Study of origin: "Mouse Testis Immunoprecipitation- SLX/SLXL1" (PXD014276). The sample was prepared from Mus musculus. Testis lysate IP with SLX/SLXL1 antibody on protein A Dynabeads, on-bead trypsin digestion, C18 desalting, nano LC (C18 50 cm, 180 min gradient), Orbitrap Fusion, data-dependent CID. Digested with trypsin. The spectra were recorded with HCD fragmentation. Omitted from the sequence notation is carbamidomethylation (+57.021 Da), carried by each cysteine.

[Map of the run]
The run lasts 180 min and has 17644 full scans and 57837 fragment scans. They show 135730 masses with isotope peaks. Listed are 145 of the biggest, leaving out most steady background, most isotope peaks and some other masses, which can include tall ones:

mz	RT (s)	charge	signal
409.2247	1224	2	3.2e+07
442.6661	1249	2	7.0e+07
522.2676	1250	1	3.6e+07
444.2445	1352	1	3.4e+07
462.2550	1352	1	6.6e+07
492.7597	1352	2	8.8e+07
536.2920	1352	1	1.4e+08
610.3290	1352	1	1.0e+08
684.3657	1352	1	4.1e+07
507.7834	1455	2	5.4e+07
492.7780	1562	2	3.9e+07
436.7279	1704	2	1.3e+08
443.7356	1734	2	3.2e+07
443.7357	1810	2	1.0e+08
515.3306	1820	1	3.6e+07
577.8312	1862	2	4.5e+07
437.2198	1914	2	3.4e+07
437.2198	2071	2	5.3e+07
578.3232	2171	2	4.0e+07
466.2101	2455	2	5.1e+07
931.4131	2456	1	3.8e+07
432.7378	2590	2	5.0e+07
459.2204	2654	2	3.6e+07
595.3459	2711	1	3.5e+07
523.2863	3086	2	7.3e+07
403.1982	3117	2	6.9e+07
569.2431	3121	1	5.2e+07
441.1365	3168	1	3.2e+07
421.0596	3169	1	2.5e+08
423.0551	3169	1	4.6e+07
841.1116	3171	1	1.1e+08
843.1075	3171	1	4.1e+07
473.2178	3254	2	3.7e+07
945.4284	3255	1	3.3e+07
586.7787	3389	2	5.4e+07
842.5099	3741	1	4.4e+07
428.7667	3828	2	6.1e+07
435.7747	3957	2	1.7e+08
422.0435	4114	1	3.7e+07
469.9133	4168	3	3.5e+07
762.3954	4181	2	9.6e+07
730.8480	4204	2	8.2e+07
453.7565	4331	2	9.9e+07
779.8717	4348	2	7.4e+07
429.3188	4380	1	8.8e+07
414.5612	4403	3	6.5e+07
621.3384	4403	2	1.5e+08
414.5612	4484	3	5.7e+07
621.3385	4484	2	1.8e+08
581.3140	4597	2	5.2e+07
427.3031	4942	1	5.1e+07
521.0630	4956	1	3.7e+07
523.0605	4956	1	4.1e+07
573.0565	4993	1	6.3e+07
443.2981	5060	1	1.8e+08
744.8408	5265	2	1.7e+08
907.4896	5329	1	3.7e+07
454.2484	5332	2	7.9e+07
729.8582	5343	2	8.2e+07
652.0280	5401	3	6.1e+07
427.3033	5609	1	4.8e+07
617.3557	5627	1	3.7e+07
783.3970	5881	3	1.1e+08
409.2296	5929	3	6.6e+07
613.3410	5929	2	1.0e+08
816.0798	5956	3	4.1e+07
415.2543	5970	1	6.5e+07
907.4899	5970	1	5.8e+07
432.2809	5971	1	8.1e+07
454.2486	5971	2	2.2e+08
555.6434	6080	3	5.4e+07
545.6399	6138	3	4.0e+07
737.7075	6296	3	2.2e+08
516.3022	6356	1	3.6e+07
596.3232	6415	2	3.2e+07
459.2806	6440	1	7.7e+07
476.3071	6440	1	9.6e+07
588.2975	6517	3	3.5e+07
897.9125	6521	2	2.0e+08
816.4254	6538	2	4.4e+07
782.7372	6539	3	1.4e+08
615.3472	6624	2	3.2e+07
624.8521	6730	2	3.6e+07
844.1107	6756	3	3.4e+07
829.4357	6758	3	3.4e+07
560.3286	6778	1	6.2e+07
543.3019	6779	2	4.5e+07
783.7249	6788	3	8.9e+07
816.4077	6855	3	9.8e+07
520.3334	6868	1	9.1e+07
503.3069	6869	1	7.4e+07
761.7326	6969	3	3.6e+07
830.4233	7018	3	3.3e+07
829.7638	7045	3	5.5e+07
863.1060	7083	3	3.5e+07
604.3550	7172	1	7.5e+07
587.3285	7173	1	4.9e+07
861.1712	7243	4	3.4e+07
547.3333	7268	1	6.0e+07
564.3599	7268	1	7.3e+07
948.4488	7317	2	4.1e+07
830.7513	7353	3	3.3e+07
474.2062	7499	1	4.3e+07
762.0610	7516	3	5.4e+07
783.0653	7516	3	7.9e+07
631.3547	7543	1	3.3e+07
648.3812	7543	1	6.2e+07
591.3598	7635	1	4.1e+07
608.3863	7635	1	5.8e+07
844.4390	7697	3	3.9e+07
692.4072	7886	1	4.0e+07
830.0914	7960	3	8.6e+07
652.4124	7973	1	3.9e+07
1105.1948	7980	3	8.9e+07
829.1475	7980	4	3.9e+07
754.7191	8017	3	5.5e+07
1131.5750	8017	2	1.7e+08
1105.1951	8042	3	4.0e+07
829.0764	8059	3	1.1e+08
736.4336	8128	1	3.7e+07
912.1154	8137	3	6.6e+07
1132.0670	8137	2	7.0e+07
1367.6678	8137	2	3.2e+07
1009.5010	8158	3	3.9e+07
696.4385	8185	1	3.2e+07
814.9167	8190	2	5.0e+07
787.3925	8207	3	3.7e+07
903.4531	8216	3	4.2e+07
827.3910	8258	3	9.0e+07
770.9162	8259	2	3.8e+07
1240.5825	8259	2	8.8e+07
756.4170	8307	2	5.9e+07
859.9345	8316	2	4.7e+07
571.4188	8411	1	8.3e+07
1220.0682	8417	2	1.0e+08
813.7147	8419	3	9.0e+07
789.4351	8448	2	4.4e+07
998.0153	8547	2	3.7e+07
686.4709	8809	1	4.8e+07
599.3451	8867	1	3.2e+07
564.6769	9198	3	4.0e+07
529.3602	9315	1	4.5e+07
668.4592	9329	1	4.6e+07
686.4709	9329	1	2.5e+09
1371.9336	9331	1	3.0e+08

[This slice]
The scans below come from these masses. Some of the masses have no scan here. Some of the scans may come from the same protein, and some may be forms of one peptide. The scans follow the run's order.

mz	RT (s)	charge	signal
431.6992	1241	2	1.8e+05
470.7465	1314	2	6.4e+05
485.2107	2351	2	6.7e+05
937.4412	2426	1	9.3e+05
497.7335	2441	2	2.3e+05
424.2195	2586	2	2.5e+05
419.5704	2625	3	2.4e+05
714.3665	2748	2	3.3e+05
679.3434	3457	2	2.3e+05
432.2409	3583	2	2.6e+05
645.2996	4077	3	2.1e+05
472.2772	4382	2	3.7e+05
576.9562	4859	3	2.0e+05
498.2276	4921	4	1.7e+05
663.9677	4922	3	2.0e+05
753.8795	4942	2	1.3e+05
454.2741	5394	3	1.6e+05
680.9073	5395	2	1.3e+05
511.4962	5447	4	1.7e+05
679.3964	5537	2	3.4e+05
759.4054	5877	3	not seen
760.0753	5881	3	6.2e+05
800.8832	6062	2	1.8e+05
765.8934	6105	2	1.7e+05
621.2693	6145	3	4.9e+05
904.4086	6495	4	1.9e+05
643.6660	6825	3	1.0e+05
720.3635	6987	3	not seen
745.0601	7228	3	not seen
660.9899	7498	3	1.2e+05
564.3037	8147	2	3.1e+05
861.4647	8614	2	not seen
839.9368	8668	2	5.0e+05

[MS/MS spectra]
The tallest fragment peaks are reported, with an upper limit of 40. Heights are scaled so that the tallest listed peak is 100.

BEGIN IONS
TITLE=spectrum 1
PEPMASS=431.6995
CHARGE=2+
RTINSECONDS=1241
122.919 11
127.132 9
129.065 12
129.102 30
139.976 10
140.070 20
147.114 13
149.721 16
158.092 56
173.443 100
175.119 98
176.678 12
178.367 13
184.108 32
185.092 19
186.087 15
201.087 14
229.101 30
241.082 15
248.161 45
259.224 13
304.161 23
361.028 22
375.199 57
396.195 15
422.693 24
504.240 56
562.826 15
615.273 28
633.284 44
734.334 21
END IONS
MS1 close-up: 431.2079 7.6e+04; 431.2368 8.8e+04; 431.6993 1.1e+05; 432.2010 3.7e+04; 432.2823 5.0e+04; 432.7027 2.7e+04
Call: QTEEAER - near certain
From: Coiled-coil domain-containing protein 157 (Ccdc157, Q5SPX1)
Explained peaks:
y1-NH3	158.092
y1	175.119
int EA	201.087
y2	304.161
y3	375.199
parent-H2O^2+	422.693
y4	504.240
y5-H2O	615.273
y5	633.284
y6	734.334

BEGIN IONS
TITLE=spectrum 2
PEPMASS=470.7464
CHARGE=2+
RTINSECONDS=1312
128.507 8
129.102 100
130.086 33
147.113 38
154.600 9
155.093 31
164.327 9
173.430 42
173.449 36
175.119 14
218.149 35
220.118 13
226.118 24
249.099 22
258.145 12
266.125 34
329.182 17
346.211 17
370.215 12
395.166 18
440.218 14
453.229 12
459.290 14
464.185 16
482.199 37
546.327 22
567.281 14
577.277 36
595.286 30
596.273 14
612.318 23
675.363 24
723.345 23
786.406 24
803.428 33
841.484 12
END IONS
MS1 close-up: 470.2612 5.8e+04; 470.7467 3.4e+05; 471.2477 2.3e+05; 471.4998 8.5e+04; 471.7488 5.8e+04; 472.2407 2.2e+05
Call: HQESLQAK - near certain
From: Coiled-coil domain-containing protein 157 (Ccdc157, Q5SPX1)
Explained peaks:
y1-H2O	129.102
y1-NH3	130.086
y1	147.113
y2	218.149
b2-NH3	249.099
b2	266.125
y3-NH3	329.182
y3	346.211
b3	395.166
y4	459.290
b4-H2O	464.185
b4	482.199
y5	546.327
b5-H2O	577.277
b5	595.286
y6	675.363
b6	723.345
y7-NH3	786.406
y7	803.428

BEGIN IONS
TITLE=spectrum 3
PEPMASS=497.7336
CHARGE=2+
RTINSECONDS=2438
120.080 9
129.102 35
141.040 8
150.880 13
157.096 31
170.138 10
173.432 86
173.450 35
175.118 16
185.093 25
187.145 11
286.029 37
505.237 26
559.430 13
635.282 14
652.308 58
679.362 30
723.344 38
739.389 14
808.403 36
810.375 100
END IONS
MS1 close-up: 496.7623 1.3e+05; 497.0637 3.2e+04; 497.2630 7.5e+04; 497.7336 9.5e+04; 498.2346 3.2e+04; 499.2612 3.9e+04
Call: SPSAFSENR - near certain
From: Rab11 family-interacting protein 2 (Rab11fip2, G3XA57)
Explained peaks:
imm. F	120.080
a2	157.096
y1	175.118
b2	185.093
y4	505.237
y5-NH3	635.282
y5	652.308
y6	723.344
y7	810.375

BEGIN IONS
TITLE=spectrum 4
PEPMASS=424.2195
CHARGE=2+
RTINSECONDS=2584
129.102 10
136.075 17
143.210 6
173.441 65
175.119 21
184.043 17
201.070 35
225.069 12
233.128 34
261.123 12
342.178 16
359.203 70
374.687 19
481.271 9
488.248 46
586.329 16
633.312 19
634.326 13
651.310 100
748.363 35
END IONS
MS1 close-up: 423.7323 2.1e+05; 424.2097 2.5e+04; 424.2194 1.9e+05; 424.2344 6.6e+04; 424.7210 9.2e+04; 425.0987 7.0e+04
Call: VPYEPSR - near certain
From: Rab11 family-interacting protein 2 (Rab11fip2, G3XA57)
Explained peaks:
imm. Y	136.075
y1	175.119
int PY-CO	233.128
int PY	261.123
b3-H2O	342.178
y3	359.203
y6^2+	374.687
y4	488.248
y5	651.310
y6	748.363

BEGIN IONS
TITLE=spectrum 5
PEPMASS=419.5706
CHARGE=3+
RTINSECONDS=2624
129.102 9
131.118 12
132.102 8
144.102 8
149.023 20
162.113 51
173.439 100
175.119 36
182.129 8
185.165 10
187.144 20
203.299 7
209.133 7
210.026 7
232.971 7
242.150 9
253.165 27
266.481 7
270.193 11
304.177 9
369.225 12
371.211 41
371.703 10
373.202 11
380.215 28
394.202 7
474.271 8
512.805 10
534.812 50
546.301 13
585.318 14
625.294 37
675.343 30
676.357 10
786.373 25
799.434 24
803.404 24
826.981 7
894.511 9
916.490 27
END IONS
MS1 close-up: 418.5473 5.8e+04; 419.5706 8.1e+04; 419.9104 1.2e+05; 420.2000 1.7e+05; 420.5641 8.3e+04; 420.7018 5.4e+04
Call: IQVLQEENKR - near certain
From: Coiled-coil domain-containing protein 157 (Ccdc157, Q5SPX1)
Explained peaks:
y1	175.119
y3^2+	209.133
b2	242.150
y4	546.301
y5	675.343
y6-NH3	786.373
y6	803.404
y7	916.490

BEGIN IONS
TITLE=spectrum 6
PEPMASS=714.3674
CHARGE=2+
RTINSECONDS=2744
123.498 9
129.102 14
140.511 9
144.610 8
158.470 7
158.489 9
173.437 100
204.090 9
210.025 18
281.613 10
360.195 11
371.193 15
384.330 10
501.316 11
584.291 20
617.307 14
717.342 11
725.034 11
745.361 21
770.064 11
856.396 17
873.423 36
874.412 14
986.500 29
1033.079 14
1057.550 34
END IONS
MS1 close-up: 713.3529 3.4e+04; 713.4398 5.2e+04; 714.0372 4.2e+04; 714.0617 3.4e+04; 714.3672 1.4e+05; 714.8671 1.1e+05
Call: LEQALQQEQGQR - near certain
From: Coiled-coil domain-containing protein 157 (Ccdc157, Q5SPX1)
Explained peaks:
y3	360.195
b3	371.193
y10-H2O^2+	584.291
y5	617.307
y6	745.361
y7-NH3	856.396
y7	873.423
y8	986.500
y9	1057.550

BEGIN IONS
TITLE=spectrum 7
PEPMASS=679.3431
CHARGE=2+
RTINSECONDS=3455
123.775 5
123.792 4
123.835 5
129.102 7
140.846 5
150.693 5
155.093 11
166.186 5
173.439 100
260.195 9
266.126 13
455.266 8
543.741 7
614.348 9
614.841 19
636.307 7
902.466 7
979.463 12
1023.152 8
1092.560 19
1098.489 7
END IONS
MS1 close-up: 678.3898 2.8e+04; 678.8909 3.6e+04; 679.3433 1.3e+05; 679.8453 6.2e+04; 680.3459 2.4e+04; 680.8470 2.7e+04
Call: HQLLTETCDLK - very likely
From: Coiled-coil domain-containing protein 157 (Ccdc157, Q5SPX1)
Explained peaks:
y1-H2O	129.102
y2	260.195
b2	266.126
y5	636.307
y8	979.463
y9	1092.560
b9	1098.489

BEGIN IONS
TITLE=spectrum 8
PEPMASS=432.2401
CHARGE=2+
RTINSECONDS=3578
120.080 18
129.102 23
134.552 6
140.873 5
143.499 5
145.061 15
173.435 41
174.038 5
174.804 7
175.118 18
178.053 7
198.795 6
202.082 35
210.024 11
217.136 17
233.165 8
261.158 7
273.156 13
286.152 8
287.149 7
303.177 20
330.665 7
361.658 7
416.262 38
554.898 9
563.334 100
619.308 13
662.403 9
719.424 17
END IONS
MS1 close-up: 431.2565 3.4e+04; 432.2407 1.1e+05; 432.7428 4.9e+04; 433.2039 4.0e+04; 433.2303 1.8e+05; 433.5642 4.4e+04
Call: SGGVFIAGR - near certain
From: Galactocerebrosidase (Galc, P54818)
Explained peaks:
imm. F	120.080
b2	145.061
y1	175.118
b3	202.082
int FI-CO	233.165
int FI	261.158
y3-NH3	286.152
y3	303.177
y4	416.262
y5	563.334
y6	662.403
y7	719.424

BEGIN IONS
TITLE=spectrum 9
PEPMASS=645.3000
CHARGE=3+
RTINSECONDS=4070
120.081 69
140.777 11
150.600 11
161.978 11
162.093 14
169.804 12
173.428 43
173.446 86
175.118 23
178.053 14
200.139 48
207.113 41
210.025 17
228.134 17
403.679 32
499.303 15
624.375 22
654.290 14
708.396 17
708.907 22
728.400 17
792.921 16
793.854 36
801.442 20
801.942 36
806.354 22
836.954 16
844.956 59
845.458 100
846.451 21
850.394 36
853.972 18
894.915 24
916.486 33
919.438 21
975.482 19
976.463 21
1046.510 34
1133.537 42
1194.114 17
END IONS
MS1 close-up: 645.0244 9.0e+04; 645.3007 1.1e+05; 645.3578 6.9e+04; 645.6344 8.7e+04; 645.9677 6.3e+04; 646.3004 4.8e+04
Call: FSLGDGSHSASCTQNPIR - very likely
From: Coiled-coil domain-containing protein 157 (Ccdc157, Q5SPX1)
Explained peaks:
imm. F	120.081
y1	175.118
a2	207.113
y4	499.303
y6	728.400
y15^2+	793.854
y16^2+	850.394
y8	975.482
y9	1046.510
y10	1133.537

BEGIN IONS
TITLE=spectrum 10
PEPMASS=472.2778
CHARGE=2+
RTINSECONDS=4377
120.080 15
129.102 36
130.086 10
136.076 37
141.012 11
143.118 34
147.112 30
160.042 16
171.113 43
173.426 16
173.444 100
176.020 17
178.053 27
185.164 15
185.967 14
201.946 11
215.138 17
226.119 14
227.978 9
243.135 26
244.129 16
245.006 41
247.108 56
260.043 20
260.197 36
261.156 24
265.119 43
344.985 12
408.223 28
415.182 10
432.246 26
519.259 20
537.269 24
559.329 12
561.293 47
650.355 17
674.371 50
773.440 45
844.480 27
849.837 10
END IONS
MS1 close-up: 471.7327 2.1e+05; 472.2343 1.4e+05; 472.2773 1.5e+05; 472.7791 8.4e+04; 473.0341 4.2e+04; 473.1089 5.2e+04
Call: VAVLEGDLK - near certain
From: Coiled-coil domain-containing protein 157 (Ccdc157, Q5SPX1)
Explained peaks:
y1-H2O	129.102
y1-NH3	130.086
a2	143.118
y1	147.112
b2	171.113
y2	260.197
int LEGD	415.182
y4	432.246
y5	561.293
y6	674.371
y7	773.440
y8	844.480

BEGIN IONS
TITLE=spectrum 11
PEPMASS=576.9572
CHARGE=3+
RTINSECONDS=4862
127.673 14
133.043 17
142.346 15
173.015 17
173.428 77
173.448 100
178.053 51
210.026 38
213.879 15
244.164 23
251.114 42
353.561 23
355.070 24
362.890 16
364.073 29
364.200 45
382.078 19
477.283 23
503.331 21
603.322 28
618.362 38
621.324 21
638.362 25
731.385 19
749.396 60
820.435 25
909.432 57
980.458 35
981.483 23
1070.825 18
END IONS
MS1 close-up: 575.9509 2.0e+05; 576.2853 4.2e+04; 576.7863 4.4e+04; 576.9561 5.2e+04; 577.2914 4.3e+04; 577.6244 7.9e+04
Call: (ac)-AHLLGSQACMDSLRK - near certain
From: Coiled-coil domain-containing protein 157 (Ccdc157, Q5SPX1)
Explained peaks:
imm. C(cam)	133.043
b2	251.114
b3	364.200
b4	477.283
y4	503.331
b6-H2O	603.322
y5	618.362
b7-H2O	731.385
b7	749.396
b8	820.435
y7	909.432
b9	980.458

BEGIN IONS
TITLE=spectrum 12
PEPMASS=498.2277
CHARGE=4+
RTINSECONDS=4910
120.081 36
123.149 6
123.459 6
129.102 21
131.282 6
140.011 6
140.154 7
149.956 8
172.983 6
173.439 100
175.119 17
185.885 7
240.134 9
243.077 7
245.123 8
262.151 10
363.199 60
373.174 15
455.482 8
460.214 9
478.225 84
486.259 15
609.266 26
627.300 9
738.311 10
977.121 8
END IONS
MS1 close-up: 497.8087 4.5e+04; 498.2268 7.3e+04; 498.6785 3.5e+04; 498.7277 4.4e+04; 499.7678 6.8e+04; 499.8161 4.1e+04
Call: KEDIFKDNFDEMDTSR - near certain
From: Tubulin gamma-1 chain (Tubg1, P83887)
Explained peaks:
imm. F	120.081
y1	175.119
b2-H2O	240.134
y2-NH3	245.123
y2	262.151
y3	363.199
b3	373.174
y4-H2O	460.214
y4	478.225
b4	486.259
y5	609.266
y6	738.311

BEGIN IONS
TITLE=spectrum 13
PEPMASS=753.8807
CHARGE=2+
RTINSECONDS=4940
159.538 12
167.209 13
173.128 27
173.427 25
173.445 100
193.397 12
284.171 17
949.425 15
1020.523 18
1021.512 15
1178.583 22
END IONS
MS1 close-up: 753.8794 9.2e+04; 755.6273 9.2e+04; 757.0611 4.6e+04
Call: NRDTRHSTSPAHK - toss-up
From: Teneurin-1 (Tenm1, Q9WTS4), if the peptide is right
Explained peaks:
y2	284.171
y9	1020.523

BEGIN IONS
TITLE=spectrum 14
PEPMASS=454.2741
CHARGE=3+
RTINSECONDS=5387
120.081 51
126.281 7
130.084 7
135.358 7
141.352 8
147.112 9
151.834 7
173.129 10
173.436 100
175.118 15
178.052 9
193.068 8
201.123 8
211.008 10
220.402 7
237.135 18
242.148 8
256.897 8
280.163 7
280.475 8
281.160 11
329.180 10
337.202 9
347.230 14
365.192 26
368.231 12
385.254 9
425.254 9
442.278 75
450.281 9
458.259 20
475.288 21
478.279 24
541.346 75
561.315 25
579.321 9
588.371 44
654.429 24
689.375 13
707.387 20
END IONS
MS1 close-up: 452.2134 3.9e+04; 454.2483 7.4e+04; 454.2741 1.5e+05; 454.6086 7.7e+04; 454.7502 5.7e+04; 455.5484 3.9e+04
Call: HVGALTQLVGPLR - near certain
From: Coiled-coil domain-containing protein 157 (Ccdc157, Q5SPX1)
Explained peaks:
y1	175.118
b2	237.135
int QL	242.148
b6-H2O^2+	281.160
b4	365.192
y3-NH3	368.231
y3	385.254
y4-NH3	425.254
y4	442.278
a5	450.281
b5	478.279
y5	541.346
b6-H2O	561.315
b6	579.321
y6	654.429
b7-H2O	689.375
b7	707.387

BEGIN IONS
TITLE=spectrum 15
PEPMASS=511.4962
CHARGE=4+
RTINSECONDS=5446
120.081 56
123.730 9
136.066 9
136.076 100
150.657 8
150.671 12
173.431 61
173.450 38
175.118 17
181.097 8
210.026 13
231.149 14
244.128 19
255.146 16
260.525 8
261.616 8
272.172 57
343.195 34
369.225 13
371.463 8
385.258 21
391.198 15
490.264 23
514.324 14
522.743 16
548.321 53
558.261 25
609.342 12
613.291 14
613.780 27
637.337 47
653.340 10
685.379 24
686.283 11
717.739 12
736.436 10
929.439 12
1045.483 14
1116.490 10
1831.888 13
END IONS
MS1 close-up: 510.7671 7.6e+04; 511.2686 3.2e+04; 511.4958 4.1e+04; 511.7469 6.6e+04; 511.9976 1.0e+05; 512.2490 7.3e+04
Call: KDVFFYQADDEHYIPR - near certain
From: Tubulin gamma-1 chain (Tubg1, P83887) (or a close relative)
Explained peaks:
imm. F	120.081
imm. Y	136.076
y1	175.118
b2	244.128
y2-NH3	255.146
y2	272.172
b3	343.195
y3	385.258
b4	490.264
y8^2+	522.743
y4	548.321
y9^2+	558.261
a5	609.342
y10-H2O^2+	613.291
y10-NH3^2+	613.780
b5	637.337
y5	685.379
y7	929.439

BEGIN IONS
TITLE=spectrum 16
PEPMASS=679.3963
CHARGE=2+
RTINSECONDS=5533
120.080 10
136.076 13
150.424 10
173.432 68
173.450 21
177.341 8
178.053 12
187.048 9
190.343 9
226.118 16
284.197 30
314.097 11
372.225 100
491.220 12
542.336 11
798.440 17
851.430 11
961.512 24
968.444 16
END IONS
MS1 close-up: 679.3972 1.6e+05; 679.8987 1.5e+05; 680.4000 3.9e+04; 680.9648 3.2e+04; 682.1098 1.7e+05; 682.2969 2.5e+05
Call: LGLLYQQAVPQK - very likely
From: Coiled-coil domain-containing protein 157 (Ccdc157, Q5SPX1)
Explained peaks:
imm. Y	136.076
int PQ	226.118
b3	284.197
y3	372.225
y5	542.336
y8	961.512

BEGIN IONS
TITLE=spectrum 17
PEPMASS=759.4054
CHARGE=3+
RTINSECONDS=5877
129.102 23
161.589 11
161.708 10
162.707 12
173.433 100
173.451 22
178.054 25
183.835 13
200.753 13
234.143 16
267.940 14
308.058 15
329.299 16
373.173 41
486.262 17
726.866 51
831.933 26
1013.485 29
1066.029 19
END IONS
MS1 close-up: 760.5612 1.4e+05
Call: DSLGLKPLPAATVGHWAAEQSK - very likely
From: Coiled-coil domain-containing protein 157 (Ccdc157, Q5SPX1)
Explained peaks:
y1-H2O	129.102
y2	234.143
b4	373.173
b5	486.262
y14^2+	726.866
y16^2+	831.933
y9	1013.485

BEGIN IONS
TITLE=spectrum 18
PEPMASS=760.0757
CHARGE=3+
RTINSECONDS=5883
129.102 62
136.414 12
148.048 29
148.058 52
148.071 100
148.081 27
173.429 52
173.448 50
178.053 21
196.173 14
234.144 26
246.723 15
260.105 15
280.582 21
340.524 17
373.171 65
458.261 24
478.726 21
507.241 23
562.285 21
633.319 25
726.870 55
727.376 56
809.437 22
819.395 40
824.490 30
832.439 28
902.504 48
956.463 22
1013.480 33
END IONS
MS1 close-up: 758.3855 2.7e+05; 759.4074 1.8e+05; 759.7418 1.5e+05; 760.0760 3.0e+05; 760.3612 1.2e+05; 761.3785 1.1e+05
Call: DSLGLKPLPAATVGHWAAEQSK as its M+2 isotope - very likely
From: Coiled-coil domain-containing protein 157 (Ccdc157, Q5SPX1)
Explained peaks:
y1-H2O	129.102
y2	234.144
b4	373.171
y8^2+	478.726
y9^2+	507.241
y5	562.285
y6	633.319
y14^2+	726.870
y14^2+ M+1	727.376
y7	819.395
b8	824.490
y8	956.463
y9	1013.480

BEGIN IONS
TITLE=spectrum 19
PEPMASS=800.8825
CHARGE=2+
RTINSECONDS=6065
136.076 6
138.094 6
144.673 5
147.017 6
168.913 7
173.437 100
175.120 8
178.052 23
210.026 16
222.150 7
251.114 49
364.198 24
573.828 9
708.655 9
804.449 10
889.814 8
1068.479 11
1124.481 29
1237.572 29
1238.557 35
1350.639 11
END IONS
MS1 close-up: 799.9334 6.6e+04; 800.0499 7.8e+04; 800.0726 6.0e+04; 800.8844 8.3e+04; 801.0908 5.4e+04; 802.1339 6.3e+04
Call: (ac)-AHLLGSQACMDSLR - very likely
From: Coiled-coil domain-containing protein 157 (Ccdc157, Q5SPX1)
Explained peaks:
y1	175.120
b2	251.114
b3	364.198
y10	1124.481
y11	1237.572
y12	1350.639

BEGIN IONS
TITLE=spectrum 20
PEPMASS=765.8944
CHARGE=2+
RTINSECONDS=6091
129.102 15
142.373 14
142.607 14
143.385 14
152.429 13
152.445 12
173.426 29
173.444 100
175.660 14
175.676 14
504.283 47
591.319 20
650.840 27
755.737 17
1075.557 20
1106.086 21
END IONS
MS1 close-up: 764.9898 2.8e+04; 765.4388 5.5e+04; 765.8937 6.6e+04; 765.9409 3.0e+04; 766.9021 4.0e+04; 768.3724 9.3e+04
Call: MVPQGQLWSPPYK - very likely
From: Coiled-coil domain-containing protein 157 (Ccdc157, Q5SPX1)
Explained peaks:
y1-H2O	129.102
y4	504.283
y5	591.319
y11^2+	650.840
y9	1075.557

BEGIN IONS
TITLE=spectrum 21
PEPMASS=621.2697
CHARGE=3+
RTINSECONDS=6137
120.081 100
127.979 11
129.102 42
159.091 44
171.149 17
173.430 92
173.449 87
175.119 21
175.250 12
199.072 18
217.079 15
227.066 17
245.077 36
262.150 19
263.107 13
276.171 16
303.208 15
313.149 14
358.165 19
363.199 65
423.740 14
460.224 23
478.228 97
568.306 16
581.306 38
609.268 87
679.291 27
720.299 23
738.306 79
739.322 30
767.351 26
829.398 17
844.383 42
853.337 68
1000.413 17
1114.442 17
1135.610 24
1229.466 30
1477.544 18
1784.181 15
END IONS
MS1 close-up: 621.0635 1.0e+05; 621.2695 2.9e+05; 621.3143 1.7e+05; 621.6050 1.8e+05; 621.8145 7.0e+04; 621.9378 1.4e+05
Relative to scan 12, the neutral mass is about 128.09 Da lighter. Shared peaks include that scan's y1, y2, y3, y4, y5 and y6. Shifted by that mass: that scan's b3 to 245.077 (b2 here), b4 to 358.165 (b3 here).
Call: EDIFKDNFDEMDTSR - near certain
From: Tubulin gamma-1 chain (Tubg1, P83887)
Explained peaks:
imm. F	120.081
y1	175.119
a2	217.079
b2-H2O	227.066
b2	245.077
y2	262.150
int FK	276.171
b3	358.165
y3	363.199
y4-H2O	460.224
y4	478.228
y5	609.268
y11^2+	679.291
y6-H2O	720.299
y6	738.306
b7-H2O	844.383
y7	853.337
y8	1000.413
y9	1114.442
y10	1229.466

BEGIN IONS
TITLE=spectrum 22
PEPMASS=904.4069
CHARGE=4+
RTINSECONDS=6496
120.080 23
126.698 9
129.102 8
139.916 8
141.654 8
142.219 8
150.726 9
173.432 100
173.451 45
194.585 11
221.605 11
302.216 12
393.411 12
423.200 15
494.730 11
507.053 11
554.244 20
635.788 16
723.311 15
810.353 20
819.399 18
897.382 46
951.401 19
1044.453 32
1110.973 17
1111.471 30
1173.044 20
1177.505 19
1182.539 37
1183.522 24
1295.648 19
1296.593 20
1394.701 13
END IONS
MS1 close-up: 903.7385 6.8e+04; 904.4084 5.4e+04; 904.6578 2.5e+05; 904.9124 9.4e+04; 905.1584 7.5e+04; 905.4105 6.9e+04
Call: KSDGVFSDTSSAIVPSTHMPDANPEFSSGEMQMK - toss-up
From: Rab11 family-interacting protein 2 (Rab11fip2, G3XA57), if the peptide is right
Explained peaks:
imm. F	120.080
y1-H2O	129.102
int PSTH	423.200
int PSTHM	554.244
y11^2+	635.788
y6	723.311
y7	810.353
y8	897.382
y9	1044.453
y20^2+	1110.973
b11	1111.471
b23^2+	1173.044
b12	1182.539
b14	1394.701

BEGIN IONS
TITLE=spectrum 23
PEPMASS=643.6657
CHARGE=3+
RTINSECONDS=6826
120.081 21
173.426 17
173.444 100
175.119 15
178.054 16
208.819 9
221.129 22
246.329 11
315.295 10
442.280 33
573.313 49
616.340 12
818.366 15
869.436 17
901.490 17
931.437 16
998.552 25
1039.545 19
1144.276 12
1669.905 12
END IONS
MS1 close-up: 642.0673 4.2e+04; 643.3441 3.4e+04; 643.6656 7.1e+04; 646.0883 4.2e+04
Call: TFGNNHFLPGASLMGPLR - very likely
From: UDP-glucuronosyltransferase 1A6 (Ugt1a6, Q64435)
Explained peaks:
imm. F	120.081
y1	175.119
a2	221.129
y4	442.280
y5	573.313
b7	818.366
b17-NH3^2+	869.436
y9	901.490
b8	931.437
y10	998.552

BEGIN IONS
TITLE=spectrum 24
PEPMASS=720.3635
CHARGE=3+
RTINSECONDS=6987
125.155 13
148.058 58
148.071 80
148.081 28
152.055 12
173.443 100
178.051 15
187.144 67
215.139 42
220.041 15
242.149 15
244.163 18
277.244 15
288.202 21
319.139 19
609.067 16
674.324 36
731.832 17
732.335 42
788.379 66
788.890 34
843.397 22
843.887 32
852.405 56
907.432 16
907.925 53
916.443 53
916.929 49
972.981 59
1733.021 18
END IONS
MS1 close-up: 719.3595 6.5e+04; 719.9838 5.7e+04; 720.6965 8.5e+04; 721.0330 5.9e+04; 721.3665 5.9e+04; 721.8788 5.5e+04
Call: TLLQQLDCLDQEREELR - very likely
From: Coiled-coil domain-containing protein 157 (Ccdc157, Q5SPX1)
Explained peaks:
a2	187.144
b2	215.139
int LQ	242.149
y2	288.202
y10^2+	674.324
y11^2+	731.832
y12^2+	788.379
y13-H2O^2+	843.397
y13-NH3^2+	843.887
y13^2+	852.405
y14-H2O^2+	907.432
y14-NH3^2+	907.925
y14^2+	916.443
y15^2+	972.981

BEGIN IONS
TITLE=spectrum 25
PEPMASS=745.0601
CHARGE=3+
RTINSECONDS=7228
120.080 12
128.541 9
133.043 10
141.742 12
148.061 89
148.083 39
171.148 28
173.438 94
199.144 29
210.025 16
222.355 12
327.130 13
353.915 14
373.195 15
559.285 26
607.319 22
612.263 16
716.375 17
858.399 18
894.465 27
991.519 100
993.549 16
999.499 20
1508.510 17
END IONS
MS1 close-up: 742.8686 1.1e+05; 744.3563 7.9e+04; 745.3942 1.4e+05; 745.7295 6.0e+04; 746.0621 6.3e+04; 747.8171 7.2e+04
Call: VVISLCQSQNLPSSLGQFQK - toss-up
From: Coiled-coil domain-containing protein 157 (Ccdc157, Q5SPX1), if the peptide is right
Explained peaks:
imm. F	120.080
imm. C(cam)	133.043
a2	171.148
b2	199.144
y5	607.319
y8	894.465
y9	991.519

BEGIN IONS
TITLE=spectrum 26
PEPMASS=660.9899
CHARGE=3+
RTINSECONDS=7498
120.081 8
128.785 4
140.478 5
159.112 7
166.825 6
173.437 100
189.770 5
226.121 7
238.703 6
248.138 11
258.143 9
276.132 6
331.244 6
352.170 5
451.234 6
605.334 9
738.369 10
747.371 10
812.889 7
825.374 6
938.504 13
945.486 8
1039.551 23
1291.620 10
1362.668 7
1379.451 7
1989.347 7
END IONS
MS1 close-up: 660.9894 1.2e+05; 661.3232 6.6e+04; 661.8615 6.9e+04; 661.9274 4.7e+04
Call: VSGLMMAN(deam)HTSISSLFER - very likely
From: Tubulin gamma-1 chain (Tubg1, P83887)
Explained peaks:
imm. F	120.081
a2	159.112
y3^2+	226.121
y3	451.234
y6	738.369
y13^2+	747.371
y14^2+	812.889
y8	938.504
y9	1039.551
y11	1291.620
y12	1362.668

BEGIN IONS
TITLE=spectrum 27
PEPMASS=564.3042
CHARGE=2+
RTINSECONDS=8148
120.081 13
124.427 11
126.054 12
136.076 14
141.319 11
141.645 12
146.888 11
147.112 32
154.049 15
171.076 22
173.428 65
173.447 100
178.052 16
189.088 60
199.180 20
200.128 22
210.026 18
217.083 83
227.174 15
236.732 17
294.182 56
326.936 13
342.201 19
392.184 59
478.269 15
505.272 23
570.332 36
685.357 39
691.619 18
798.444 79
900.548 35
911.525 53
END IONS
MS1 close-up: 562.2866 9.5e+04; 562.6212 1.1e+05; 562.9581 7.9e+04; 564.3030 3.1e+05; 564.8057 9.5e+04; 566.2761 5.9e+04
Call: SEILDYLFK - near certain
From: Galactocerebrosidase (Galc, P54818)
Explained peaks:
imm. F	120.081
imm. Y	136.076
y1	147.112
a2	189.088
int IL-CO	199.180
b2	217.083
int IL	227.174
y2	294.182
int ILD	342.201
int LDY	392.184
y4	570.332
y5	685.357
y6	798.444
y7	911.525

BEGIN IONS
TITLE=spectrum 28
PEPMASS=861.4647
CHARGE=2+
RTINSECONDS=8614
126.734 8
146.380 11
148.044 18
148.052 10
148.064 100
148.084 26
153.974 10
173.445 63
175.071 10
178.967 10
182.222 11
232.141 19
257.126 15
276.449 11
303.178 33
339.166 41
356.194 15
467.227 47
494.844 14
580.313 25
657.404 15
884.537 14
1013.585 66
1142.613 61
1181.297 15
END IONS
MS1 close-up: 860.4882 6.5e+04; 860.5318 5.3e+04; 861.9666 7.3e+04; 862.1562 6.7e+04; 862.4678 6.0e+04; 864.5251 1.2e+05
Call: (pyro)-QVQQLEEQVQLLAGR - near certain
From: Coiled-coil domain-containing protein 157 (Ccdc157, Q5SPX1)
Explained peaks:
y2	232.141
int QQ	257.126
y3	303.178
b3	339.166
int VQQ	356.194
b4	467.227
b5	580.313
y6	657.404
y8	884.537
y9	1013.585
y10	1142.613

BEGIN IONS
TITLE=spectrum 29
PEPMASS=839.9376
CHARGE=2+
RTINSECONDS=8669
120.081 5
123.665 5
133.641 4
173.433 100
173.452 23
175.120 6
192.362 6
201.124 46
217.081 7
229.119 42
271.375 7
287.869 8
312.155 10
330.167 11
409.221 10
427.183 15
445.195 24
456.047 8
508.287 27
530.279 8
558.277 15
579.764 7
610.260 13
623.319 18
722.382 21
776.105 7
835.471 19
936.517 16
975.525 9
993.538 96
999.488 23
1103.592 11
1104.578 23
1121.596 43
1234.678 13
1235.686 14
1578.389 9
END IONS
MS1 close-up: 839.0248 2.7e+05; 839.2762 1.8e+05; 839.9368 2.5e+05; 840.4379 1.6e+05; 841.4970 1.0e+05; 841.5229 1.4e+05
Call: DLTDLQGTIVDVFSR - near certain
From: Coiled-coil domain-containing protein 157 (Ccdc157, Q5SPX1)
Explained peaks:
imm. F	120.081
y1	175.120
a2	201.124
int TD	217.081
b2	229.119
b3-H2O	312.155
b3	330.167
y3	409.221
b4-H2O	427.183
b4	445.195
y4	508.287
b5	558.277
y5	623.319
y6	722.382
y7	835.471
y8	936.517
y9-H2O	975.525
y9	993.538
y10-H2O	1103.592
y10-NH3	1104.578
y10	1121.596
y11	1234.678
y11 M+1	1235.686

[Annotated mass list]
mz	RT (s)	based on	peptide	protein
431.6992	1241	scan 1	QTEEAER	Ccdc157
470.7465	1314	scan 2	HQESLQAK	Ccdc157
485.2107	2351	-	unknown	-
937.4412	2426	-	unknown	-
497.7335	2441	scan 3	SPSAFSENR	Rab11fip2
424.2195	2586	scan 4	VPYEPSR	Rab11fip2
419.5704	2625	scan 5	IQVLQEENKR	Ccdc157
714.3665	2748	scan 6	LEQALQQEQGQR	Ccdc157
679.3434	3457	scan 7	HQLLTETCDLK	Ccdc157
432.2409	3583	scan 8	SGGVFIAGR	Galc
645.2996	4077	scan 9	FSLGDGSHSASCTQNPIR	Ccdc157
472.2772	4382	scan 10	VAVLEGDLK	Ccdc157
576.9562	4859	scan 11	(ac)-AHLLGSQACMDSLRK	Ccdc157
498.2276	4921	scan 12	KEDIFKDNFDEMDTSR	Tubg1
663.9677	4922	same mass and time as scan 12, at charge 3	KEDIFKDNFDEMDTSR	Tubg1
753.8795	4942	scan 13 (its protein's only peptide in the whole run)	NRDTRHSTSPAHK (uncertain)	Tenm1, if the peptide is right (rests on one peptide)
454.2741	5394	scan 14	HVGALTQLVGPLR	Ccdc157
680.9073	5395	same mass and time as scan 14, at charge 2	HVGALTQLVGPLR	Ccdc157
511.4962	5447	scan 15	KDVFFYQADDEHYIPR	Tubg1 (or a close relative)
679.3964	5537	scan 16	LGLLYQQAVPQK	Ccdc157
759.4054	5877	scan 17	DSLGLKPLPAATVGHWAAEQSK	Ccdc157
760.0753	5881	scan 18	DSLGLKPLPAATVGHWAAEQSK as its M+2 isotope	Ccdc157
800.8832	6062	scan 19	(ac)-AHLLGSQACMDSLR	Ccdc157
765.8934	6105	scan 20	MVPQGQLWSPPYK	Ccdc157
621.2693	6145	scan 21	EDIFKDNFDEMDTSR	Tubg1
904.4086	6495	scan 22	KSDGVFSDTSSAIVPSTHMPDANPEFSSGEMQMK (uncertain)	Rab11fip2, if the peptide is right
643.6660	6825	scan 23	TFGNNHFLPGASLMGPLR	Ugt1a6
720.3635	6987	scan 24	TLLQQLDCLDQEREELR	Ccdc157
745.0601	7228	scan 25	VVISLCQSQNLPSSLGQFQK (uncertain)	Ccdc157, if the peptide is right
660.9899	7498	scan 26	VSGLMMAN(deam)HTSISSLFER	Tubg1
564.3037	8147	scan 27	SEILDYLFK	Galc
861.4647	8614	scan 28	(pyro)-QVQQLEEQVQLLAGR	Ccdc157
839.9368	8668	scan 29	DLTDLQGTIVDVFSR	Ccdc157

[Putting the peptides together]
- Scans 1, 2, 5, 6, 7, 9, 10, 11, 14, 16, 17, 18, 19, 20, 24, 28 and 29: 16 peptides of Coiled-coil domain-containing protein 157 (Ccdc157, Q5SPX1). These scans cover residues 2-31, 130-141, 260-281, 289-301, 321-332, 335-341, 351-361, 364-372, 401-415, 443-450, 453-469, 580-589, 608-620 and 675-692 of its 718 residues. Scan 25 may belong here too.
- Scans 3 and 4: 2 peptides of Rab11 family-interacting protein 2 (Rab11fip2, G3XA57). These scans cover residues 388-396 and 498-504 of its 512 residues. Scan 22 may belong here too.
- Scans 8 and 27: 2 peptides of Galactocerebrosidase (Galc, P54818). These scans cover residues 80-88 and 572-580 of its 684 residues.
- Scans 12, 15, 21 and 26: 4 peptides of Tubulin gamma-1 chain (Tubg1, P83887). These scans cover residues 48-63, 373-390 and 410-425 of its 451 residues. 1 of the peptides could also come from a close relative.